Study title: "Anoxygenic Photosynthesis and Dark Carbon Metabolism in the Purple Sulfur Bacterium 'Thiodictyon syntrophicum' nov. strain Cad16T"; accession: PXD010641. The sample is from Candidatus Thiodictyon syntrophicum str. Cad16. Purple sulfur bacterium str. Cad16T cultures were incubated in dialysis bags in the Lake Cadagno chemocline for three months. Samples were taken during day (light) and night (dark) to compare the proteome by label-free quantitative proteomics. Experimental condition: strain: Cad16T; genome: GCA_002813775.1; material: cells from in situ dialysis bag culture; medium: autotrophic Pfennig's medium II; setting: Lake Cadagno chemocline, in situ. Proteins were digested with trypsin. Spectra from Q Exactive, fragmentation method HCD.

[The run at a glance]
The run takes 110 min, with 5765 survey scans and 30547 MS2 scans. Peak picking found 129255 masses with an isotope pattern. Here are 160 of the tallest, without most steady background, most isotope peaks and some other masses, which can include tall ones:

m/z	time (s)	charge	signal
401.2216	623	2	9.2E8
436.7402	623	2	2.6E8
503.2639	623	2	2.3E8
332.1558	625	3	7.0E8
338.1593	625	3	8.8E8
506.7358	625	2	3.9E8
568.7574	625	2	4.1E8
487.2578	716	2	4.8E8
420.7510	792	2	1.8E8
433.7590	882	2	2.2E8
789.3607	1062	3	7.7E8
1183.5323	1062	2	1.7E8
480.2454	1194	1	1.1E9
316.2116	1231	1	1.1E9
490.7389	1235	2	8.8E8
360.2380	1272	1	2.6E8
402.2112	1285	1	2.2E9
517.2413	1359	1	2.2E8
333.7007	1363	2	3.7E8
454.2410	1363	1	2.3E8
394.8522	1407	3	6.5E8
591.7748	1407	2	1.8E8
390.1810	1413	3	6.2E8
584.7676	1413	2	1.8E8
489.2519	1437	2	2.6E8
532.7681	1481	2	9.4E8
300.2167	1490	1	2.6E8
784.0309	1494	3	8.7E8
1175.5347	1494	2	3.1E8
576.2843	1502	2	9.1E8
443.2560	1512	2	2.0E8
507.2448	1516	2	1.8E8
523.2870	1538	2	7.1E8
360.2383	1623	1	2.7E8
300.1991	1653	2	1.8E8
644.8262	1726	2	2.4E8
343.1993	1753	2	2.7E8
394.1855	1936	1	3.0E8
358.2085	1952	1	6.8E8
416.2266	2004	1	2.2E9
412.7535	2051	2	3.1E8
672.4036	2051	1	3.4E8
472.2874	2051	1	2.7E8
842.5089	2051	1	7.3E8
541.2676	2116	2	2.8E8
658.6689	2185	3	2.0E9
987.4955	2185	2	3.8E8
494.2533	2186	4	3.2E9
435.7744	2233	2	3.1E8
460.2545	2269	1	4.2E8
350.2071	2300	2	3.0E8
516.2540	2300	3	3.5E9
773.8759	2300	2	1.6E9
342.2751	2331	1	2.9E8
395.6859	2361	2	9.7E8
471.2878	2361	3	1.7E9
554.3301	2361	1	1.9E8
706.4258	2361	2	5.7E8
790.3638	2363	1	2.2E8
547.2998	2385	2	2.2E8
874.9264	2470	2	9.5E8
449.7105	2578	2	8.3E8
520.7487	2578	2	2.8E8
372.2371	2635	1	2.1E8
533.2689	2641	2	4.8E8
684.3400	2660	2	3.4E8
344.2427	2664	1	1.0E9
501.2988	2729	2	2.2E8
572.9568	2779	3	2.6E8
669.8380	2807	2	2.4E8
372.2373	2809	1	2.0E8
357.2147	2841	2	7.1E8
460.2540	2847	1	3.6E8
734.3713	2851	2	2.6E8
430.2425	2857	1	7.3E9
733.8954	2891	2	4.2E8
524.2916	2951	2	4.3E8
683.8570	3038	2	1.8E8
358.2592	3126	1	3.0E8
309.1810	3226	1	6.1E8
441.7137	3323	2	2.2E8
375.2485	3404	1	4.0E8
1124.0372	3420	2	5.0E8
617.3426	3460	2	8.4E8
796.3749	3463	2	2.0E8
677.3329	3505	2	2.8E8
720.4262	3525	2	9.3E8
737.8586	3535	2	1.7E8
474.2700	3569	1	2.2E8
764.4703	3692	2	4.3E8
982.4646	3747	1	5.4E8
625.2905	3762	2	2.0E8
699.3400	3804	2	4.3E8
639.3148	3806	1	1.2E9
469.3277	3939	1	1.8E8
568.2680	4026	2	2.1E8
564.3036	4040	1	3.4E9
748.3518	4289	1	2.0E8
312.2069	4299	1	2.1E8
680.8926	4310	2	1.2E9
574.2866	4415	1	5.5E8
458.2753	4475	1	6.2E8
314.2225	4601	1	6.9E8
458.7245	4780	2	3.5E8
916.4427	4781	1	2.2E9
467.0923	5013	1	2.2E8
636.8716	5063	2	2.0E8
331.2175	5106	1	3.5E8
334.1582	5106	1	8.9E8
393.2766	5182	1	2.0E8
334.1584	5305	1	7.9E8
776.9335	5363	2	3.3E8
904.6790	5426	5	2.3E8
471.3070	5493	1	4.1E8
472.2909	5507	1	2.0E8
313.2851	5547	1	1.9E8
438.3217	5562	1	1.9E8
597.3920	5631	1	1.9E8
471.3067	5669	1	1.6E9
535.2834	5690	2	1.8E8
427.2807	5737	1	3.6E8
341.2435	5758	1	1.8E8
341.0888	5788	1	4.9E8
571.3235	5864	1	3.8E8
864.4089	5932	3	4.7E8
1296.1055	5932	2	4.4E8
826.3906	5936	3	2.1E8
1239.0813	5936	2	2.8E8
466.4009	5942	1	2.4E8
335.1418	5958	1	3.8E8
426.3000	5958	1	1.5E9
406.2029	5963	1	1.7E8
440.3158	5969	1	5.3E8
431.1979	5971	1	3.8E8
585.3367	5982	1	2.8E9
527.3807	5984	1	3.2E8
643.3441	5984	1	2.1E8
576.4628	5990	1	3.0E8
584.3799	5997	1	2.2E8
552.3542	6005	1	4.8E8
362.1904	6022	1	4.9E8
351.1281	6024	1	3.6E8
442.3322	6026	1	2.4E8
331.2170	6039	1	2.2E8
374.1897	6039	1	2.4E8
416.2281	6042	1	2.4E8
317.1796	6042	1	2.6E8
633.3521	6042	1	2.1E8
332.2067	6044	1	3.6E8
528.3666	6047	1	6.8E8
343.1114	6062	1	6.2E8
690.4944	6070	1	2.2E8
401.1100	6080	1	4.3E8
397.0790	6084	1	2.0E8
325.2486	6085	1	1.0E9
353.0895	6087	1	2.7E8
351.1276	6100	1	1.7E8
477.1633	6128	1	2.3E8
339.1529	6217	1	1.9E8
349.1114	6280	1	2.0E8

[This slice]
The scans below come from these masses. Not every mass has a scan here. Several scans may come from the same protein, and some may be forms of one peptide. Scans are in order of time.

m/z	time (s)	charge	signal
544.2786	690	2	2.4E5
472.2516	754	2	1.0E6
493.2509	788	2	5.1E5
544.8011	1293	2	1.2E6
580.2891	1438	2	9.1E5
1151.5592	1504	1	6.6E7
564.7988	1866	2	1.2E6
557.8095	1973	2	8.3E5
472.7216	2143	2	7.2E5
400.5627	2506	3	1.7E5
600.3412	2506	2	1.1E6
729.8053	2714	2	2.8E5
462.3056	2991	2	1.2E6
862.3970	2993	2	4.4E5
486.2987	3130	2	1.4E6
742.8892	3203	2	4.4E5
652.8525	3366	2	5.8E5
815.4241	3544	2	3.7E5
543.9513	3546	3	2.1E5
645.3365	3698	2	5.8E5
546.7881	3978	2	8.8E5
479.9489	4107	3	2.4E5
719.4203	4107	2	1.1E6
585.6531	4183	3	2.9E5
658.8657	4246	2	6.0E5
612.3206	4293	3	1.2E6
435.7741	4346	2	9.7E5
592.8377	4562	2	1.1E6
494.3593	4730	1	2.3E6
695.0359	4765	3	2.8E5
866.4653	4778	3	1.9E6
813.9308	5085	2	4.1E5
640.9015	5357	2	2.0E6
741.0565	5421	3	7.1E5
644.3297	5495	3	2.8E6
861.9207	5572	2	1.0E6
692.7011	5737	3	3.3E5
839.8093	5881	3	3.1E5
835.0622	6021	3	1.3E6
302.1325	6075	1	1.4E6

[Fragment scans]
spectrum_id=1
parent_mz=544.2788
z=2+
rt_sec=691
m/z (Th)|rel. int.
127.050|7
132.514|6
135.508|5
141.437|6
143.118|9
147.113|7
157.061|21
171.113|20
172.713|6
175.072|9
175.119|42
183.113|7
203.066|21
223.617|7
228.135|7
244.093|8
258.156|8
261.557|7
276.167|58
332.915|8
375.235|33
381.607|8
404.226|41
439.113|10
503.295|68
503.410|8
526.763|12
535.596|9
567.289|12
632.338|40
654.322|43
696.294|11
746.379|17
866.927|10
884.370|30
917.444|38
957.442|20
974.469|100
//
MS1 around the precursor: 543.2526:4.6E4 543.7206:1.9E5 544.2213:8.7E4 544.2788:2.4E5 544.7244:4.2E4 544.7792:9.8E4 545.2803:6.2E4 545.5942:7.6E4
First choice: IGDRDTPGTR - 55%
Peak labels: y9 (974.469), y2 (276.167), y1 (175.119), y8 (917.444), y9-NH3 (957.442), b2 (171.113), a2 (143.118), y2-H2O (258.156)
Looks chimeric with: SDDDSYGTAR/2 at m/z 543.72, with b2 (203.066), y4 (404.226), y5 (567.289), y6 (654.322), y8 (884.370)

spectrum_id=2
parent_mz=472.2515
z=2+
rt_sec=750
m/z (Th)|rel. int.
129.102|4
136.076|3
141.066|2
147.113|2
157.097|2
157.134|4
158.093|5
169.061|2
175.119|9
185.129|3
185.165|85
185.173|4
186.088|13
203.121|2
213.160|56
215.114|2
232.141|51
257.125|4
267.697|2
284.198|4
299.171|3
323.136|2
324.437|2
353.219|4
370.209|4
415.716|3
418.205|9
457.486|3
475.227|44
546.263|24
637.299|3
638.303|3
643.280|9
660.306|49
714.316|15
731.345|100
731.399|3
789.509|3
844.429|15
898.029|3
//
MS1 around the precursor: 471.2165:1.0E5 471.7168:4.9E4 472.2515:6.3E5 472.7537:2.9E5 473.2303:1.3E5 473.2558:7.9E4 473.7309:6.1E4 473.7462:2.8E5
First choice: VLANAGADGR - 99%
Peak labels: y8 (731.345), a2 (185.165), b2 (213.160), y2 (232.141), y7 (660.306), y5 (475.227), y6 (546.263), y8-NH3 (714.316), y9 (844.429), internal AN (186.088), y7-NH3 (643.280), y1 (175.119), y4 (418.205), y1-NH3 (158.093), internal ANA (257.125), b3 (284.198), internal LANA (370.209), internal LA-CO (157.134), internal LAN (299.171), internal LA (185.129), y2-NH3 (215.114)

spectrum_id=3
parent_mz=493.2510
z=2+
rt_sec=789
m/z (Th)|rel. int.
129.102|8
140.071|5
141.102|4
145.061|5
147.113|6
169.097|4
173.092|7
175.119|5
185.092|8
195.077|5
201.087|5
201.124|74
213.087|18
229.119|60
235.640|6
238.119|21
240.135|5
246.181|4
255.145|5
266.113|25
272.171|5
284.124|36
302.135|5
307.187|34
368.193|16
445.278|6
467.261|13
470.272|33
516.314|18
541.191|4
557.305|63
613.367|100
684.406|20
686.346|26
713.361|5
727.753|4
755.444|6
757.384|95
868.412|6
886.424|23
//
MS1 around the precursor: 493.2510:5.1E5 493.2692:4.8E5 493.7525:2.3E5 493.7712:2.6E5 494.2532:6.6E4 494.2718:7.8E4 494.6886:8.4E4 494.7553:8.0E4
First choice: VEAESPTPR - 99%
Peak labels: y7 (757.384), a2 (201.124), y5 (557.305), b2 (229.119), y4 (470.272), y6 (686.346), y8 (886.424), internal SP (185.092), internal EA-CO (173.092), y8-H2O (868.412), y4²⁺ (235.640), y1 (175.119), y2 (272.171), internal EA (201.087), y2-NH3 (255.145)

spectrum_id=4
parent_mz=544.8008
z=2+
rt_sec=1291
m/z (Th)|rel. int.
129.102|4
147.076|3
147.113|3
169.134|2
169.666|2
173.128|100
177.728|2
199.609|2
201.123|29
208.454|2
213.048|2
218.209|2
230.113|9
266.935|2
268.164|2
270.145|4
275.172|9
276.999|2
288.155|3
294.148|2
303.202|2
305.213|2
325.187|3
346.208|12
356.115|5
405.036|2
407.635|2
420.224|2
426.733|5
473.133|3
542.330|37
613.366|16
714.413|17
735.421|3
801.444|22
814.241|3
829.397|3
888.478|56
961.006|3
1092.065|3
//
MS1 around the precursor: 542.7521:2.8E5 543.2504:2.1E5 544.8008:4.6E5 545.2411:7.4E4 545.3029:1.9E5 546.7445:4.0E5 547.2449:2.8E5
First choice: SLSSTAPVAGAK - 99%
Peak labels: a2 (173.128), y10 (888.478), y6 (542.330), b2 (201.123), y9 (801.444), y8 (714.413), y7 (613.366), y4 (346.208), y3 (275.172), y1-H2O (129.102), b3-H2O (270.145), internal PVAG (325.187), b3 (288.155), y1 (147.113), internal APV (268.164)

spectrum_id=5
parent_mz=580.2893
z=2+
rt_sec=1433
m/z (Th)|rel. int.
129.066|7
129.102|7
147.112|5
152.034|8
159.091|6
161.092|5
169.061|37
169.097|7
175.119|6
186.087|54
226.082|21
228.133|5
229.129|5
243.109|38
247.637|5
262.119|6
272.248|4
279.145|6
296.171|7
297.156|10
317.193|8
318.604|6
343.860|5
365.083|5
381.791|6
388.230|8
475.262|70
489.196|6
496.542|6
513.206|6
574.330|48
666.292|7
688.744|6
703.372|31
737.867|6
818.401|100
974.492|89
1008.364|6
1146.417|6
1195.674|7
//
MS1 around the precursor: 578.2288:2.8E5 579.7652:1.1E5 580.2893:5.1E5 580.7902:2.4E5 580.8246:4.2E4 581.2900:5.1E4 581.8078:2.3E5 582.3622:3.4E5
First choice: GQGVDEVSAAAR - 99%
Peak labels: y8 (818.401), y10 (974.492), y5 (475.262), b2 (186.087), y6 (574.330), b3 (243.109), b2-NH3 (169.061), y7 (703.372), b3-NH3 (226.082), y4 (388.230), y3 (317.193), y1 (175.119), y2-NH3 (229.129)

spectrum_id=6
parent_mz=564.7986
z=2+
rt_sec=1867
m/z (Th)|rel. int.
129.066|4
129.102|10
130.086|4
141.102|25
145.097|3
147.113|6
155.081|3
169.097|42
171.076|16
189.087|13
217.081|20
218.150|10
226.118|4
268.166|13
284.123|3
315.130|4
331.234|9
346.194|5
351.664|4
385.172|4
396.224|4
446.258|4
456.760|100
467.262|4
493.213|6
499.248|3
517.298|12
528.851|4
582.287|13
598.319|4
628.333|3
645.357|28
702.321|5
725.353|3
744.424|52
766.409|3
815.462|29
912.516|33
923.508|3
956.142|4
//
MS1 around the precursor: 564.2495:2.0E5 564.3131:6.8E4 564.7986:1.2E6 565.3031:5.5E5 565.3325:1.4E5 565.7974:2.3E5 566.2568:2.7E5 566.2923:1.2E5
First choice: TDPAVQADLAK - 99%
Peak labels: y9²⁺ (456.760), y7 (744.424), internal PA (169.097), y9 (912.516), y8 (815.462), y6 (645.357), internal PA-CO (141.102), b2 (217.081), internal PAVQAD (582.287), a2 (189.087), internal PAV (268.166), y5 (517.298), y2 (218.150), y1-H2O (129.102), y3 (331.234), y1 (147.113), y1-NH3 (130.086), internal QAD (315.130), internal PAVQ (396.224), b4 (385.172), internal PAVQA (467.262), y4 (446.258), y6-NH3 (628.333), internal DPA (284.123)

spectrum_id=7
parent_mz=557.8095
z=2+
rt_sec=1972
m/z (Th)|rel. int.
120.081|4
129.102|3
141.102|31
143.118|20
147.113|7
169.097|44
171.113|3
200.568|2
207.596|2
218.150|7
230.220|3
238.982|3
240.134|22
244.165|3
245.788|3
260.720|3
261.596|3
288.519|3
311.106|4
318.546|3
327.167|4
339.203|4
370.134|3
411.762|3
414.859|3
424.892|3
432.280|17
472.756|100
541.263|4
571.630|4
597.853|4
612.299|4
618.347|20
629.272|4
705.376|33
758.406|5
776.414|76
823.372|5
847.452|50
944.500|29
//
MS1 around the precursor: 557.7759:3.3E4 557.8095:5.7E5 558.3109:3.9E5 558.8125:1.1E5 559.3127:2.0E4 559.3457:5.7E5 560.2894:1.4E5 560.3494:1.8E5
First choice: GLPAASGETLAK - 99%
Peak labels: y10²⁺ (472.756), y8 (776.414), y9 (847.452), internal PA (169.097), y7 (705.376), internal PA-CO (141.102), y10 (944.500), internal PAA (240.134), a2 (143.118), y6 (618.347), y4 (432.280), y1 (147.113), y2 (218.150), y8-H2O (758.406), b4 (339.203), internal PAAS (327.167), b2 (171.113), y1-H2O (129.102)

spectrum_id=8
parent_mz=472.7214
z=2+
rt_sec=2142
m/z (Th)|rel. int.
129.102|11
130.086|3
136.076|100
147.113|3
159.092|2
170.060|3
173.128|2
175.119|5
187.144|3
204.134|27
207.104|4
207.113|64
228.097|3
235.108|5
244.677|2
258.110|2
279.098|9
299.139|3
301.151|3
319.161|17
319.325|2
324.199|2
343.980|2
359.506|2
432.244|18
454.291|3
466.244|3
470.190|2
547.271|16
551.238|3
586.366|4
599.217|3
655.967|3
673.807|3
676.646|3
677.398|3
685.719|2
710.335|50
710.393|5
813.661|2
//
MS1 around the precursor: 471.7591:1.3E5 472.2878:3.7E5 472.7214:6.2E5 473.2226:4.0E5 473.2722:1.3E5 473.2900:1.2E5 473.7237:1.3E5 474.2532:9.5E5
First choice: AYYDLDGK - 99%
Peak labels: immonium Y (136.076), a2 (207.113), y6 (710.335), y2 (204.134), y4 (432.244), y3 (319.161), y5 (547.271), y1-H2O (129.102), internal YD (279.098), b2 (235.108), y1 (147.113), y3-H2O (301.151), y1-NH3 (130.086)

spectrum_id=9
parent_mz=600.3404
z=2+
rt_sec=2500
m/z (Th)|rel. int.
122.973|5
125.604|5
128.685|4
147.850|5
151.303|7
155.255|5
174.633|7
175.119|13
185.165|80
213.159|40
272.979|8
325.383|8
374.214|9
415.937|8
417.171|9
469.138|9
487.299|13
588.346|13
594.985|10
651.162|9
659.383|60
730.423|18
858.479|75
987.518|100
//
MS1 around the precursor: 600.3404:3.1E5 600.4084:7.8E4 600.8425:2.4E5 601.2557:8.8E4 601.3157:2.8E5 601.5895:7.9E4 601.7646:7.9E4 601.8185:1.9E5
First choice: VLEGAAATLAQR - 99%
Peak labels: y10 (987.518), a2 (185.165), y9 (858.479), y6 (659.383), b2 (213.159), y7 (730.423), y5 (588.346), y1 (175.119), y4 (487.299), y3 (374.214)

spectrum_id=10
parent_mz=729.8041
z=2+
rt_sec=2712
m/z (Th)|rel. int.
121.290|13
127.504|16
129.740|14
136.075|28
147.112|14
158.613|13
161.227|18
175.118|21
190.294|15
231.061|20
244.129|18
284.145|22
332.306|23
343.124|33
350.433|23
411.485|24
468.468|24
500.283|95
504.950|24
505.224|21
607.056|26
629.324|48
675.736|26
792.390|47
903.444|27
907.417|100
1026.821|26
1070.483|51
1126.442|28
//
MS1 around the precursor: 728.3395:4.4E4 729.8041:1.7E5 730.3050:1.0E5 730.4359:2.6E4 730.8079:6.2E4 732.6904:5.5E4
First choice: DDGTYDYEPVER - 99%
Peak labels: y7 (907.417), y4 (500.283), y8 (1070.483), y5 (629.324), y6 (792.390), immonium Y (136.075), y1 (175.118), b2 (231.061)

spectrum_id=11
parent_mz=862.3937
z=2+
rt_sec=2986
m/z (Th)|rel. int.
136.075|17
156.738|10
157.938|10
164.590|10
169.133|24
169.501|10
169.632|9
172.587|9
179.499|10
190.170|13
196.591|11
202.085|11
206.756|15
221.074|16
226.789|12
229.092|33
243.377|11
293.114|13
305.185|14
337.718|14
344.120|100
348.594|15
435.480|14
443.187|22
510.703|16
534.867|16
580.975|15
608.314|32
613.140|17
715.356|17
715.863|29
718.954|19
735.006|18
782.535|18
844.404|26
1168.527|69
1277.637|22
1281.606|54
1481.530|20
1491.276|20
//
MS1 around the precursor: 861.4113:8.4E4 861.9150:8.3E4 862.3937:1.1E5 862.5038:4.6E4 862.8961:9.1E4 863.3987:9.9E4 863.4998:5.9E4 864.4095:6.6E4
First choice: NNDVLGTADTDAAGYAR - 75%
Peak labels: b3 (344.120), y12 (1168.527), y13 (1281.606), b2 (229.092), y6 (608.314), b4 (443.187), immonium Y (136.075)

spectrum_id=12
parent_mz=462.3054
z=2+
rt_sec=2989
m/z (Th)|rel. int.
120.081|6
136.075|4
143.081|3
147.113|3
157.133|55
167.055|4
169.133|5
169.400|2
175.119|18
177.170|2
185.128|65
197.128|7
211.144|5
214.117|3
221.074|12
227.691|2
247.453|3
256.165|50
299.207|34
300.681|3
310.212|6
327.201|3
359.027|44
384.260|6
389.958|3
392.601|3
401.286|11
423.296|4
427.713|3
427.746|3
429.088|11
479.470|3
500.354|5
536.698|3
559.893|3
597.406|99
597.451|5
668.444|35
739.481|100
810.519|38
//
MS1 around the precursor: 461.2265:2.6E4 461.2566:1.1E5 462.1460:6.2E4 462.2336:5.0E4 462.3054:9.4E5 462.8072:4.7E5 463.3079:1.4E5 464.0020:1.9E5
First choice: LAAAPVLIR - 99%
Peak labels: y7 (739.481), y5 (597.406), b2 (185.128), a2 (157.133), b3 (256.165), y8 (810.519), y6 (668.444), y5²⁺ (299.207), y1 (175.119), y3 (401.286), internal PV (197.128), y3-NH3 (384.260), internal PVL (310.212), internal PV-CO (169.133), y4 (500.354), internal PVLI (423.296), internal AAA (214.117), b4 (327.201), internal AA (143.081)

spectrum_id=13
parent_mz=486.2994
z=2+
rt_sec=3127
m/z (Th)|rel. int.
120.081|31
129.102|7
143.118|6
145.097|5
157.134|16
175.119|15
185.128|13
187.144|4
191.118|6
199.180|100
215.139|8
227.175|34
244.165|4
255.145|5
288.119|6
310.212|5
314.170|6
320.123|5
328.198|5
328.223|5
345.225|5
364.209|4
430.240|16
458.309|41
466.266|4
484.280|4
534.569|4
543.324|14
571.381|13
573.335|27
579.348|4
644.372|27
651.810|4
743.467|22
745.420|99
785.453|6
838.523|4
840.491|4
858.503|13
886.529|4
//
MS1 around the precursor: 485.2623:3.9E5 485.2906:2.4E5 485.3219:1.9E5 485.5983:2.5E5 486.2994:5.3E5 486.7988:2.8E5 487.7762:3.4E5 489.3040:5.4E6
First choice: LLTADLAVR - 99%
Peak labels: a2 (199.180), y7 (745.420), y4 (458.309), b2 (227.175), y5 (573.335), y6 (644.372), internal LA-CO (157.134), y1 (175.119), y8 (858.503), internal LA (185.128), internal LT (215.139), internal TAD (288.119), b3-H2O (310.212), b3 (328.223), y3-NH3 (328.198), y3 (345.225), y8-H2O (840.491), y7-H2O²⁺ (364.209), internal LT-CO (187.144)

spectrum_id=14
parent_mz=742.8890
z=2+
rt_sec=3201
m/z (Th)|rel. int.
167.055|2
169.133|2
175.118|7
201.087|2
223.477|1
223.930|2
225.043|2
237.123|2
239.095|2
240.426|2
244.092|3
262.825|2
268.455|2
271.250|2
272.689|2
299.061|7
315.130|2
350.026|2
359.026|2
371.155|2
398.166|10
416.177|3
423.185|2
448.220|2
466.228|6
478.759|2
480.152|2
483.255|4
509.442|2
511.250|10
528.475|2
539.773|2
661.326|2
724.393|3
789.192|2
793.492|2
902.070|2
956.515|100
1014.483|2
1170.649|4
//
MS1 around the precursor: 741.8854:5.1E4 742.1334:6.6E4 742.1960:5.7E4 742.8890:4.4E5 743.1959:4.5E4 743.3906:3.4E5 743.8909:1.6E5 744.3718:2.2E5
First choice: GGEATIPVVSVNADR - 90%
Peak labels: y9 (956.515), b6-H2O (511.250), b5-H2O (398.166), y1 (175.118), y11 (1170.649), b3 (244.092), b5 (416.177), y6 (661.326), y9²⁺ (478.759), b4 (315.130), internal EA (201.087)

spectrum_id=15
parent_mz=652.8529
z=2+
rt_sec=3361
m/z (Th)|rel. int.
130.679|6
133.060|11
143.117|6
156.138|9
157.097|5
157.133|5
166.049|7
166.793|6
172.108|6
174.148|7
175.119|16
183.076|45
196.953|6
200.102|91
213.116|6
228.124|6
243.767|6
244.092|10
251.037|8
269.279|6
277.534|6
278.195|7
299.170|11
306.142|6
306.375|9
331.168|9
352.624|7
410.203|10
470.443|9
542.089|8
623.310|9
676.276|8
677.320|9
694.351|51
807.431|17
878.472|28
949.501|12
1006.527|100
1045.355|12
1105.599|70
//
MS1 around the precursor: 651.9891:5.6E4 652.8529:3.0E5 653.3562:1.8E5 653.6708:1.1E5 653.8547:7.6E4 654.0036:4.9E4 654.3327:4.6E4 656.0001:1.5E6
First choice: AQVGAALALYGDR - 99%
Peak labels: y10 (1006.527), b2 (200.102), y11 (1105.599), y6 (694.351), b2-NH3 (183.076), y8 (878.472), y7 (807.431), y1 (175.119), y9 (949.501), b3 (299.170), b5-NH3 (410.203), y6-NH3 (677.320), y5 (623.310), a2 (172.108), internal VG (157.097)

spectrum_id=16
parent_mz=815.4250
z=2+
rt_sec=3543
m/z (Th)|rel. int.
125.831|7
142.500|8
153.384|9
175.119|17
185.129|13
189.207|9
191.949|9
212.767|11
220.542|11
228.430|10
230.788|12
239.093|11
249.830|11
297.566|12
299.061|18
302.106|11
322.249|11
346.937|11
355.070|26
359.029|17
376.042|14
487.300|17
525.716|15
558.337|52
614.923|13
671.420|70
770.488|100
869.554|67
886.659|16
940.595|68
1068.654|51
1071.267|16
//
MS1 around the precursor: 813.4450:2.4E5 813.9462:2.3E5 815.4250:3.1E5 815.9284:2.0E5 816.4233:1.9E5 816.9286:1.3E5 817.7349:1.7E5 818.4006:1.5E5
First choice: GM(+15.99)GNGEQAVVLAAAAVR - 99%
Peak labels: y8 (770.488), y7 (671.420), y10 (940.595), y9 (869.554), y6 (558.337), y11 (1068.654), y5 (487.300), y1 (175.119), internal LA (185.129)

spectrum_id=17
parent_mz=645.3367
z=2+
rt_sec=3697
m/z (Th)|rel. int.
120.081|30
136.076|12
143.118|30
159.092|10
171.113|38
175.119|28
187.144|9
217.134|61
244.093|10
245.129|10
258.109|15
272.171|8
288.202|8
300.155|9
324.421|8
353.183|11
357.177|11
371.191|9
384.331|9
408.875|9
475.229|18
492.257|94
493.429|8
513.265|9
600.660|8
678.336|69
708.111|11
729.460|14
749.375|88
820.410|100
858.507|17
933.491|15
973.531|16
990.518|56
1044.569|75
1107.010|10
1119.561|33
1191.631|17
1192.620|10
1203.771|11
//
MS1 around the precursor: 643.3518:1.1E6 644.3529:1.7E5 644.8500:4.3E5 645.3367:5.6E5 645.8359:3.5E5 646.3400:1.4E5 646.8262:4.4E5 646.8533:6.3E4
First choice: VAEGLAAWPGYR - 99%
Peak labels: y7 (820.410), y4 (492.257), y6 (749.375), y5 (678.336), y9 (990.518), b2 (171.113), y10 (1119.561), a2 (143.118), y1 (175.119), y4-NH3 (475.229), internal AEG (258.109), y8 (933.491), immonium Y (136.076), b4 (357.177), immonium W (159.092), b3 (300.155), internal AEGL (371.191)

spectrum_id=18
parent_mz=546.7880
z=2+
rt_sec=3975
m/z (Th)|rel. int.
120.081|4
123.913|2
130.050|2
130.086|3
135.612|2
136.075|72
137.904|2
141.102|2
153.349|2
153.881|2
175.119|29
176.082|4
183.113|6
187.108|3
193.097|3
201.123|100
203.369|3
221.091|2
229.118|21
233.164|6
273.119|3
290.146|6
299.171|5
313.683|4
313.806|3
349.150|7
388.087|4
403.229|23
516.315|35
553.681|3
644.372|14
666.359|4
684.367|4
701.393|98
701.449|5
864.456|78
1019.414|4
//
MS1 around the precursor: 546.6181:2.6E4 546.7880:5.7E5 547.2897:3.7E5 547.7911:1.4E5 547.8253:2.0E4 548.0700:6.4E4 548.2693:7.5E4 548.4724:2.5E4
First choice: DLYGQLIDR - 99%
Peak labels: a2 (201.123), y6 (701.393), y7 (864.456), immonium Y (136.075), y4 (516.315), y1 (175.119), y3 (403.229), b2 (229.118), y5 (644.372), internal YGQ (349.150), y2 (290.146), internal GQL (299.171), y6-NH3 (684.367), y5-H2O²⁺ (313.683), internal YG-CO (193.097), y2-NH3 (273.119), internal YG (221.091)

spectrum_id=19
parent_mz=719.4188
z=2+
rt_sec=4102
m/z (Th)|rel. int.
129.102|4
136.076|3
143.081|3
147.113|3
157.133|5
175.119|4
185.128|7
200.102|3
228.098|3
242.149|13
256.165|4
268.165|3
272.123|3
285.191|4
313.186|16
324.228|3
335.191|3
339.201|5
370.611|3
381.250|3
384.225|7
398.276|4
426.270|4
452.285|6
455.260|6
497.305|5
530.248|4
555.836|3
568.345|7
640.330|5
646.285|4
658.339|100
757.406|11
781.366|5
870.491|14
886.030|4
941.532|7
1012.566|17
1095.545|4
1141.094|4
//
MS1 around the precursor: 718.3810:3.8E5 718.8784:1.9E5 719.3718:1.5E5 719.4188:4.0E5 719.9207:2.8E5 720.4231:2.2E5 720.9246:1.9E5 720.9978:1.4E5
First choice: LAAGLAALVPPESTK - 99%
Peak labels: y6 (658.339), y10 (1012.566), b4 (313.186), y8 (870.491), internal AGL (242.149), y7 (757.406), b2 (185.128), y9 (941.532), b7 (568.345), y6-H2O (640.330), a2 (157.133), b6 (497.305), b5 (426.270), a5 (398.276), b3 (256.165), a4 (285.191), y1-H2O (129.102), y3 (335.191), internal ALVP (381.250), y1 (147.113), internal AAG (200.102), internal AA (143.081)

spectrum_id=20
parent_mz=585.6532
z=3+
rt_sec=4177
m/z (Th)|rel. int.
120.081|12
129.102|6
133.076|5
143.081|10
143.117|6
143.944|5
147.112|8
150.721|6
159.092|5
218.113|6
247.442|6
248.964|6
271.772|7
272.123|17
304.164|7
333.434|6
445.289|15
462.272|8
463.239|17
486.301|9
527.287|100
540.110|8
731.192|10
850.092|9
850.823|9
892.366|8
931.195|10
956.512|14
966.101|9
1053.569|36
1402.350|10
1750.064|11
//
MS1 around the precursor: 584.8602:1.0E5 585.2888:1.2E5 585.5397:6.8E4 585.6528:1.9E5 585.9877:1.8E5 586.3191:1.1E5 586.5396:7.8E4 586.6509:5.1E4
First choice: AAELGFLPPDALDAARK - 90%
Peak labels: y10²⁺ (527.287), y10 (1053.569), b3 (272.123), y4 (445.289), y9 (956.512), immonium F (120.081), b2 (143.081), y1 (147.112), y1-H2O (129.102)

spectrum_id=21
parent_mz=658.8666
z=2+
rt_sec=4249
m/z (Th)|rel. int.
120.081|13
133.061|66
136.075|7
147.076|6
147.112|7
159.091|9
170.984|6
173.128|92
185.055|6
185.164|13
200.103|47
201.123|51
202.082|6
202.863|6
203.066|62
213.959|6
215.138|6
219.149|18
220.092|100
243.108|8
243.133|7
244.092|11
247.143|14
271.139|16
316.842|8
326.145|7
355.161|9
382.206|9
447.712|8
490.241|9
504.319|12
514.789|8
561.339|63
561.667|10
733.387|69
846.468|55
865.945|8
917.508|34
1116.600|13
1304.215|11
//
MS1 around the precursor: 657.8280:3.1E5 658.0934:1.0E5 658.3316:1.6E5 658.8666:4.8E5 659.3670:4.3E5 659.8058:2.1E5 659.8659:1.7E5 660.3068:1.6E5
First choice: SIAQALGDGPFLK - 99%
Peak labels: a2 (173.128), y7 (733.387), y5 (561.339), y8 (846.468), b2 (201.123), internal AQ (200.103), y9 (917.508), internal AQA (271.139), immonium F (120.081), y11 (1116.600), y4 (504.319), b4-H2O (382.206), y1 (147.112)

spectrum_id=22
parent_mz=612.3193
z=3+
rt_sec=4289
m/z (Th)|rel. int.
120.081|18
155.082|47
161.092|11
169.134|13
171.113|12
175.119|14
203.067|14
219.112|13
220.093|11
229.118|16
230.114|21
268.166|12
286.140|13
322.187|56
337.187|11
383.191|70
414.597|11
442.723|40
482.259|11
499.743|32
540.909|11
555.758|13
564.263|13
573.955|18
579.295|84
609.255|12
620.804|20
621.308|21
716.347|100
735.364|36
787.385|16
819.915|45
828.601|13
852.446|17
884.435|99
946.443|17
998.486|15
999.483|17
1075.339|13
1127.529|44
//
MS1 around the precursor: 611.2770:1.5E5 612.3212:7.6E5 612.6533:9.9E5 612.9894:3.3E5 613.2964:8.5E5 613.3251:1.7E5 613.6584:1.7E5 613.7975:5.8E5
First choice: VPGLDLLENPAHQEFR - 99%
Peak labels: y5 (716.347), y7 (884.435), y4 (579.295), internal PGLD (383.191), y2 (322.187), internal PG (155.082), y14²⁺ (819.915), y9 (1127.529), y7²⁺ (442.723), y8²⁺ (499.743), y10²⁺ isotope (621.308), y10²⁺ (620.804), immonium F (120.081), y8 isotope (999.483), y6 (787.385), internal LD (229.118), y8 (998.486), y1 (175.119), a2 (169.134), y9²⁺ (564.263), internal GLD (286.140), y9-NH3²⁺ (555.758), internal PGL (268.166), internal GL (171.113), b5 (482.259)

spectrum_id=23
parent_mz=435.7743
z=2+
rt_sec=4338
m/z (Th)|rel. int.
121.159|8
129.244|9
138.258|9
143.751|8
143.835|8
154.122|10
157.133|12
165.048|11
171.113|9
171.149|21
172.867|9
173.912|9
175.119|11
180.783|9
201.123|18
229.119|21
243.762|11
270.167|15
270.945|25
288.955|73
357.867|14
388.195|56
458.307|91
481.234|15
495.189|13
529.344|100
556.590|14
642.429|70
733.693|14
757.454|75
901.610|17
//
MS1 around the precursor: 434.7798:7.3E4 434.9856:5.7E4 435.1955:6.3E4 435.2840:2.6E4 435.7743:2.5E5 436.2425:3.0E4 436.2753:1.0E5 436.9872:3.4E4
First choice: LDIAGILR - 99%
Peak labels: y5 (529.344), y4 (458.307), y7 (757.454), y6 (642.429), b2 (229.119), a2 (201.123), y1 (175.119), internal GI (171.113)

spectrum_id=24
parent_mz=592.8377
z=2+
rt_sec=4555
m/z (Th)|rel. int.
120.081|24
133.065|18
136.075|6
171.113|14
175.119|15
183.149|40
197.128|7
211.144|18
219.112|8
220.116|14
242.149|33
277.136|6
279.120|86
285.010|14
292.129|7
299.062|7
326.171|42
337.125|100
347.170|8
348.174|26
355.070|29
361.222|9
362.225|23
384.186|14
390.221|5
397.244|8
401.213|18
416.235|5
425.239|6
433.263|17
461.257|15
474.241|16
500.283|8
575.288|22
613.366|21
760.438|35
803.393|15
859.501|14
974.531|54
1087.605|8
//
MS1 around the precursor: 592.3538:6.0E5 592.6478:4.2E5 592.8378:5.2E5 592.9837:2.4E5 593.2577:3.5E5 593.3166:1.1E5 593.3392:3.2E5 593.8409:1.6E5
First choice: PLDVFLVPER - 99%
Peak labels: y8 (974.531), b3 (326.171), a2 (183.149), y6 (760.438), immonium F (120.081), y5 (613.366), b2 (211.144), y3 (401.213), y1 (175.119), y3-NH3 (384.186), y7 (859.501), y4 (500.283), y9 (1087.605), a4 (397.244), b4 (425.239)

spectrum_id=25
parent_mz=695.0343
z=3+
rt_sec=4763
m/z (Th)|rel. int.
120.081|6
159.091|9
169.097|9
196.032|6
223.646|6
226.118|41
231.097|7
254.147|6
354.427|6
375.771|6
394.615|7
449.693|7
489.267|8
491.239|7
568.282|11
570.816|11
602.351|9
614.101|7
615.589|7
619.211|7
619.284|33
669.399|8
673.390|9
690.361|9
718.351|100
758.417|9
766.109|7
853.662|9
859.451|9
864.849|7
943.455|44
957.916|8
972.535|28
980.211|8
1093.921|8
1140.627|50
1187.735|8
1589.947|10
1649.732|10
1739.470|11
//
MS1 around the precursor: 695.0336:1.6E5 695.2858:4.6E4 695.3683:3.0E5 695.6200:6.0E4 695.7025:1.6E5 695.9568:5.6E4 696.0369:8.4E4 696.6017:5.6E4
First choice: ERGFEVPQPALDAALDNLK - 90%
Peak labels: b6 (718.351), y11 (1140.627), b8 (943.455), internal PQ (226.118), b5 (619.284), y9 (972.535), y11²⁺ (570.816), internal PA (169.097), y6 (673.390), a6 (690.361), y8 (859.451), y5 (602.351), y4 (489.267), immonium F (120.081)

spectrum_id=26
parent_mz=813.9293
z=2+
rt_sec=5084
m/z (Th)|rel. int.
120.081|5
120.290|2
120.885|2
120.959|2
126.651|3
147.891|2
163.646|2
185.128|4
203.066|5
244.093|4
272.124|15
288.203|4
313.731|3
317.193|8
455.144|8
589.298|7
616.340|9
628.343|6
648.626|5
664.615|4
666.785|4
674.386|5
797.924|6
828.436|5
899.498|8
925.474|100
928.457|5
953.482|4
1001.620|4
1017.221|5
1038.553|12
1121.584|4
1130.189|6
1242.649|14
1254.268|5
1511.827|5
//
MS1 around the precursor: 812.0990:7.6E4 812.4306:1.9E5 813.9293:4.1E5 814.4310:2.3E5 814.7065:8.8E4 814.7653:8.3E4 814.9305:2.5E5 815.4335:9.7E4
Relative to scan 20, this peptide measures about 128.09 Da lighter. Recurring here: that scan's b3. Shifted by that mass: that scan's y4 to 317.193 (y3 here), y10 to 925.474 (y9 here).
First choice: AAELGFLPPDALDAAR - 90%
Peak labels: y9 (925.474), b3 (272.124), y12 (1242.649), y10 (1038.553), y6 (616.340), y3 (317.193), b6 (589.298), immonium F (120.081), internal AL (185.128)

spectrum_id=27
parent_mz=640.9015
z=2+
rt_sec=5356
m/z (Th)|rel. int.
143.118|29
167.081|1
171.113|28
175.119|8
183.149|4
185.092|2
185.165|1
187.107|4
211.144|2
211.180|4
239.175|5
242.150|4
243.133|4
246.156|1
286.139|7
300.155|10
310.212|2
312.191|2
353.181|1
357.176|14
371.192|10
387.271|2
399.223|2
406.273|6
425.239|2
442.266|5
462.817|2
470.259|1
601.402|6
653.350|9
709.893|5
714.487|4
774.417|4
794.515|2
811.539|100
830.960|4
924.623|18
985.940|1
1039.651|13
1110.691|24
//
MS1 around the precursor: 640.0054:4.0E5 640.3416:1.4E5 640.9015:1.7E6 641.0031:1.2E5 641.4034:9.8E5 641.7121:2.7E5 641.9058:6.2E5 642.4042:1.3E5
First choice: AVADLPLTLVIR - 99%
Peak labels: y7 (811.539), a2 (143.118), b2 (171.113), y10 (1110.691), y8 (924.623), b4 (357.176), y9 (1039.651), internal ADL (300.155), y1 (175.119), internal VAD (286.139), y7²⁺ (406.273), y5 (601.402), a5 (442.266), y6 (714.487), internal LP-CO (183.149), b3 (242.150), y7-NH3 (794.515), y3 (387.271), internal VADL (399.223), y8²⁺ (462.817), internal PLT (312.191), internal LP (211.144), b5 (470.259)

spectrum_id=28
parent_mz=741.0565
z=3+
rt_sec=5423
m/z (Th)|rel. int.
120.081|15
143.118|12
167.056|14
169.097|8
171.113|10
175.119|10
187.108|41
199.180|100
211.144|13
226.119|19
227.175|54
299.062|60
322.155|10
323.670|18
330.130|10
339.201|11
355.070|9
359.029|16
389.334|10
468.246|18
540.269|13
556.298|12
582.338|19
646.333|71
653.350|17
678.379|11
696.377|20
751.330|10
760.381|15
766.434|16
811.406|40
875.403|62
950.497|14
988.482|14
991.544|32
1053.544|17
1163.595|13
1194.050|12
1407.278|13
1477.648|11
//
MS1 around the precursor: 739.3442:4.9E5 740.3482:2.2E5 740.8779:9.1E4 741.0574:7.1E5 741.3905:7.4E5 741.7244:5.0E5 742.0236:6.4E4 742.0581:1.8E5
First choice: LIVDDPLPAGLEIDNPNLM(+15.99)R - 99%
Peak labels: a2 (199.180), y5 (646.333), y7 (875.403), b2 (227.175), y7-CH4SO (811.406), b10 (991.544), y6-CH4SO (696.377), y5-CH4SO (582.338), internal PAG (226.119), y5²⁺ (323.670), internal PAGLE (468.246), b6 (653.350), b7 (766.434), y6 (760.381), y8 (988.482), internal PL (211.144), b5 (556.298), internal GL-CO (143.118), internal LPAG (339.201), y2 (322.155), internal VDD (330.130), y1 (175.119), internal GL (171.113), internal PA (169.097)

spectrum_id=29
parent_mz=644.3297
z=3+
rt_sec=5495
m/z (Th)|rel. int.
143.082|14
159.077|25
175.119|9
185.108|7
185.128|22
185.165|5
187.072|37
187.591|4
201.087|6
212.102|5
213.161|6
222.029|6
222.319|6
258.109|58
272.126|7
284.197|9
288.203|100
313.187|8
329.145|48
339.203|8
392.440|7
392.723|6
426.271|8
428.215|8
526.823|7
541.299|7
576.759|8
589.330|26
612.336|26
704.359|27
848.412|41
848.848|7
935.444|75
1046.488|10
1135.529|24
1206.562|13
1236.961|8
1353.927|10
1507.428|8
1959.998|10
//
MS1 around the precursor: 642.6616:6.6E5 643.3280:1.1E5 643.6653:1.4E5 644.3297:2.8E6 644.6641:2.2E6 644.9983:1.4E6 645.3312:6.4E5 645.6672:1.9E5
First choice: DAAAVLALAAESGSDSVDLR - 99%
Peak labels: y2 (288.203), y9 (935.444), b3 (258.109), b4 (329.145), y8 (848.412), b2 (187.072), y6 (704.359), y5 (589.330), b7 (612.336), a2 (159.077), y11 (1135.529), internal LA (185.128), internal AA (143.082), y12 (1206.562), y1 (175.119), internal AVL (284.197), b5 (428.215), internal AAAV (313.187), b6 (541.299), internal AAE (272.126), internal AE (201.087), internal VL (213.161), internal VL-CO (185.165)

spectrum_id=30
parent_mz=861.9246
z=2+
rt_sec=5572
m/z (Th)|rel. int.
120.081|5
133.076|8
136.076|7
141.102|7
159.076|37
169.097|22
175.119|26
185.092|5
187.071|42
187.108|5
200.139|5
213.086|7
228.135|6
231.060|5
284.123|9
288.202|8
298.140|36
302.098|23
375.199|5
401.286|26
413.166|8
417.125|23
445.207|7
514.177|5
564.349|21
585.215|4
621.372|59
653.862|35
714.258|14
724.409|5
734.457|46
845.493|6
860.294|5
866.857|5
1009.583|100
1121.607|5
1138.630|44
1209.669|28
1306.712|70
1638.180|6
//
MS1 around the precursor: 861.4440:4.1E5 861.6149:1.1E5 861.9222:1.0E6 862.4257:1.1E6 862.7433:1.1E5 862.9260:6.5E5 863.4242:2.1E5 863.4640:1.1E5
First choice: DADDPAEFQLGYLIR - 99%
Peak labels: y8 (1009.583), y11 (1306.712), y5 (621.372), y6 (734.457), y9 (1138.630), b2 (187.071), a2 (159.076), internal PAE (298.140), y11²⁺ (653.862), y10 (1209.669), y3 (401.286), y1 (175.119), b4 (417.125), b3 (302.098), internal PA (169.097), y4 (564.349), b7 (714.258), internal DPA (284.123), y2 (288.202), internal DPAE (413.166), immonium Y (136.076), internal DP (213.086), internal PAEF (445.207), internal PA-CO (141.102), y7-NH3 (845.493), internal DD (231.060), y9-NH3 (1121.607), internal DP-CO (185.092), immonium F (120.081), b5 (514.177), b6 (585.215)

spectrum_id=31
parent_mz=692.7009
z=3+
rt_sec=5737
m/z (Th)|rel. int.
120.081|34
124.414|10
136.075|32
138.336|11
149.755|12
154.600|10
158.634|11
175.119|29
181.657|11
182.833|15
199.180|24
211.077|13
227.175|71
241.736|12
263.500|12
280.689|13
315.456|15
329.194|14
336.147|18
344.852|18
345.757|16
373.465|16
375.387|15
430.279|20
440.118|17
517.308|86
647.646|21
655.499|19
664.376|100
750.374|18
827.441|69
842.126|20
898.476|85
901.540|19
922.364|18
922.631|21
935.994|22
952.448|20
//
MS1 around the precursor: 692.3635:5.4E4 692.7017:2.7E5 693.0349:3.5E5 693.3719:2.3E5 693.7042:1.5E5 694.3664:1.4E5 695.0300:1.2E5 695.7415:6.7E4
First choice: LLAPPPSEELMAYFSGVVR - 90%
Peak labels: y6 (664.376), y5 (517.308), y8 (898.476), b2 (227.175), y7 (827.441), immonium F (120.081), immonium Y (136.075), y1 (175.119), a2 (199.180), y4 (430.279)

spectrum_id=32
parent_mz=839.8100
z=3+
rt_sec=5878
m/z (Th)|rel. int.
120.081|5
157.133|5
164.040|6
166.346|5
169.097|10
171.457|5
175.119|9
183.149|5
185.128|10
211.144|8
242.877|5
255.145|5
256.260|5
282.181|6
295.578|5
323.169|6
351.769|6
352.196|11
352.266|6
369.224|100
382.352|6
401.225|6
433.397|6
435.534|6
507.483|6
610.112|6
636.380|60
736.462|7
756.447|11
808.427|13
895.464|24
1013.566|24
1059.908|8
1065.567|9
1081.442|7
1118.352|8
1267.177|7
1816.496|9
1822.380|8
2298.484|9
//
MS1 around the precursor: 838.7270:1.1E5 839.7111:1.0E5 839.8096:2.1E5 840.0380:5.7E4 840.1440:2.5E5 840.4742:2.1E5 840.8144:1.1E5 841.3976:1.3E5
First choice: ALPLLYLDQVALAAGLSGDPAVPPR - 90%
Peak labels: y3 (369.224), y6 (636.380), y9 (895.464), y8 (808.427), y3-NH3 (352.196), internal PA (169.097), b2 (185.128), y11 (1065.567), y1 (175.119), internal LP (211.144), b3 (282.181), a2 (157.133), y2-NH3 (255.145), internal LP-CO (183.149)

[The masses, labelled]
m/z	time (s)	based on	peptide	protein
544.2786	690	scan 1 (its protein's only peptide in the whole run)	IGDRDTPGTR (uncertain)	Helicase (A0A2K8UF52), if the peptide is right (rests on one peptide)
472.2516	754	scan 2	VLANAGADGR	Alpha-2-macroglobulin (A0A2K8U7S7)
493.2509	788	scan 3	VEAESPTPR	Alpha-2-macroglobulin (A0A2K8U7S7)
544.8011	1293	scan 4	SLSSTAPVAGAK	Alpha-2-macroglobulin (A0A2K8U7S7)
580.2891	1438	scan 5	GQGVDEVSAAAR	Alpha-2-macroglobulin (A0A2K8U7S7)
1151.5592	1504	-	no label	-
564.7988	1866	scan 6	TDPAVQADLAK	Alpha-2-macroglobulin (A0A2K8U7S7)
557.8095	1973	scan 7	GLPAASGETLAK	Alpha-2-macroglobulin (A0A2K8U7S7)
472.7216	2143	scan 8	AYYDLDGK	Alpha-2-macroglobulin (A0A2K8U7S7)
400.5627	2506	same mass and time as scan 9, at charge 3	VLEGAAATLAQR	Alpha-2-macroglobulin (A0A2K8U7S7)
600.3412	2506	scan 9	VLEGAAATLAQR	Alpha-2-macroglobulin (A0A2K8U7S7)
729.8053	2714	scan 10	DDGTYDYEPVER	Alpha-2-macroglobulin (A0A2K8U7S7)
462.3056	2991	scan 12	LAAAPVLIR	Alpha-2-macroglobulin (A0A2K8U7S7)
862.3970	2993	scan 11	NNDVLGTADTDAAGYAR (uncertain)	Alpha-2-macroglobulin (A0A2K8U7S7), if the peptide is right
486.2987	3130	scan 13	LLTADLAVR	Alpha-2-macroglobulin (A0A2K8U7S7)
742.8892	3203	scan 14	GGEATIPVVSVNADR	Alpha-2-macroglobulin (A0A2K8U7S7)
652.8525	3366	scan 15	AQVGAALALYGDR	Alpha-2-macroglobulin (A0A2K8U7S7)
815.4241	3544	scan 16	GM(+15.99)GNGEQAVVLAAAAVR	Alpha-2-macroglobulin (A0A2K8U7S7)
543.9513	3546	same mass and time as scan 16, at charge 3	GM(+15.99)GNGEQAVVLAAAAVR	Alpha-2-macroglobulin (A0A2K8U7S7)
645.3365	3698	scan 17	VAEGLAAWPGYR	Alpha-2-macroglobulin (A0A2K8U7S7)
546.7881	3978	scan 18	DLYGQLIDR	Alpha-2-macroglobulin (A0A2K8U7S7)
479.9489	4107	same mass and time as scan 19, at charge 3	LAAGLAALVPPESTK	Alpha-2-macroglobulin (A0A2K8U7S7)
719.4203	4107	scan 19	LAAGLAALVPPESTK	Alpha-2-macroglobulin (A0A2K8U7S7)
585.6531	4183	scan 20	AAELGFLPPDALDAARK	Alpha-2-macroglobulin (A0A2K8U7S7)
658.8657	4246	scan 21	SIAQALGDGPFLK	Alpha-2-macroglobulin (A0A2K8U7S7)
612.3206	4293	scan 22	VPGLDLLENPAHQEFR	Alpha-2-macroglobulin (A0A2K8U7S7)
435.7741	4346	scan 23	LDIAGILR	Alpha-2-macroglobulin (A0A2K8U7S7)
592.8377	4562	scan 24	PLDVFLVPER	Alpha-2-macroglobulin (A0A2K8U7S7)
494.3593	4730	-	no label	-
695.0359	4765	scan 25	ERGFEVPQPALDAALDNLK	Alpha-2-macroglobulin (A0A2K8U7S7)
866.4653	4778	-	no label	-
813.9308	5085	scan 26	AAELGFLPPDALDAAR	Alpha-2-macroglobulin (A0A2K8U7S7)
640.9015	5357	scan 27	AVADLPLTLVIR	Alpha-2-macroglobulin (A0A2K8U7S7)
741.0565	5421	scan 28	LIVDDPLPAGLEIDNPNLM(+15.99)R	Alpha-2-macroglobulin (A0A2K8U7S7)
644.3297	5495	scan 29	DAAAVLALAAESGSDSVDLR	Alpha-2-macroglobulin (A0A2K8U7S7)
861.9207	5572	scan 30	DADDPAEFQLGYLIR	Alpha-2-macroglobulin (A0A2K8U7S7)
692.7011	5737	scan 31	LLAPPPSEELMAYFSGVVR	Alpha-2-macroglobulin (A0A2K8U7S7)
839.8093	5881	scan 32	ALPLLYLDQVALAAGLSGDPAVPPR	Alpha-2-macroglobulin (A0A2K8U7S7)
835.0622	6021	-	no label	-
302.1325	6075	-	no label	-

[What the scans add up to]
- Scans 2, 3, 4, 5, 6, 7, 8, 9, 10, 12, 13, 14, 15, 16, 17, 18, 19, 20, 21, 22, 23, 24, 25, 26, 27, 28, 29, 30, 31 and 32: 30 peptides of Alpha-2-macroglobulin (THSYN_11970, A0A2K8U7S7, Candidatus Thiodictyon). These scans cover residues 121-132, 134-165, 169-180, 184-200, 283-293, 307-315, 380-391, 418-432, 444-456, 561-572, 646-655, 677-688, 797-808, 849-857, 933-944, 1181-1189, 1208-1226, 1426-1433, 1450-1474, 1482-1491, 1517-1535, 1583-1595, 1631-1650, 1710-1718, 1751-1758, 1787-1806, 1813-1828 and 1839-1853 of its 1896 residues. Scan 11 may belong here too.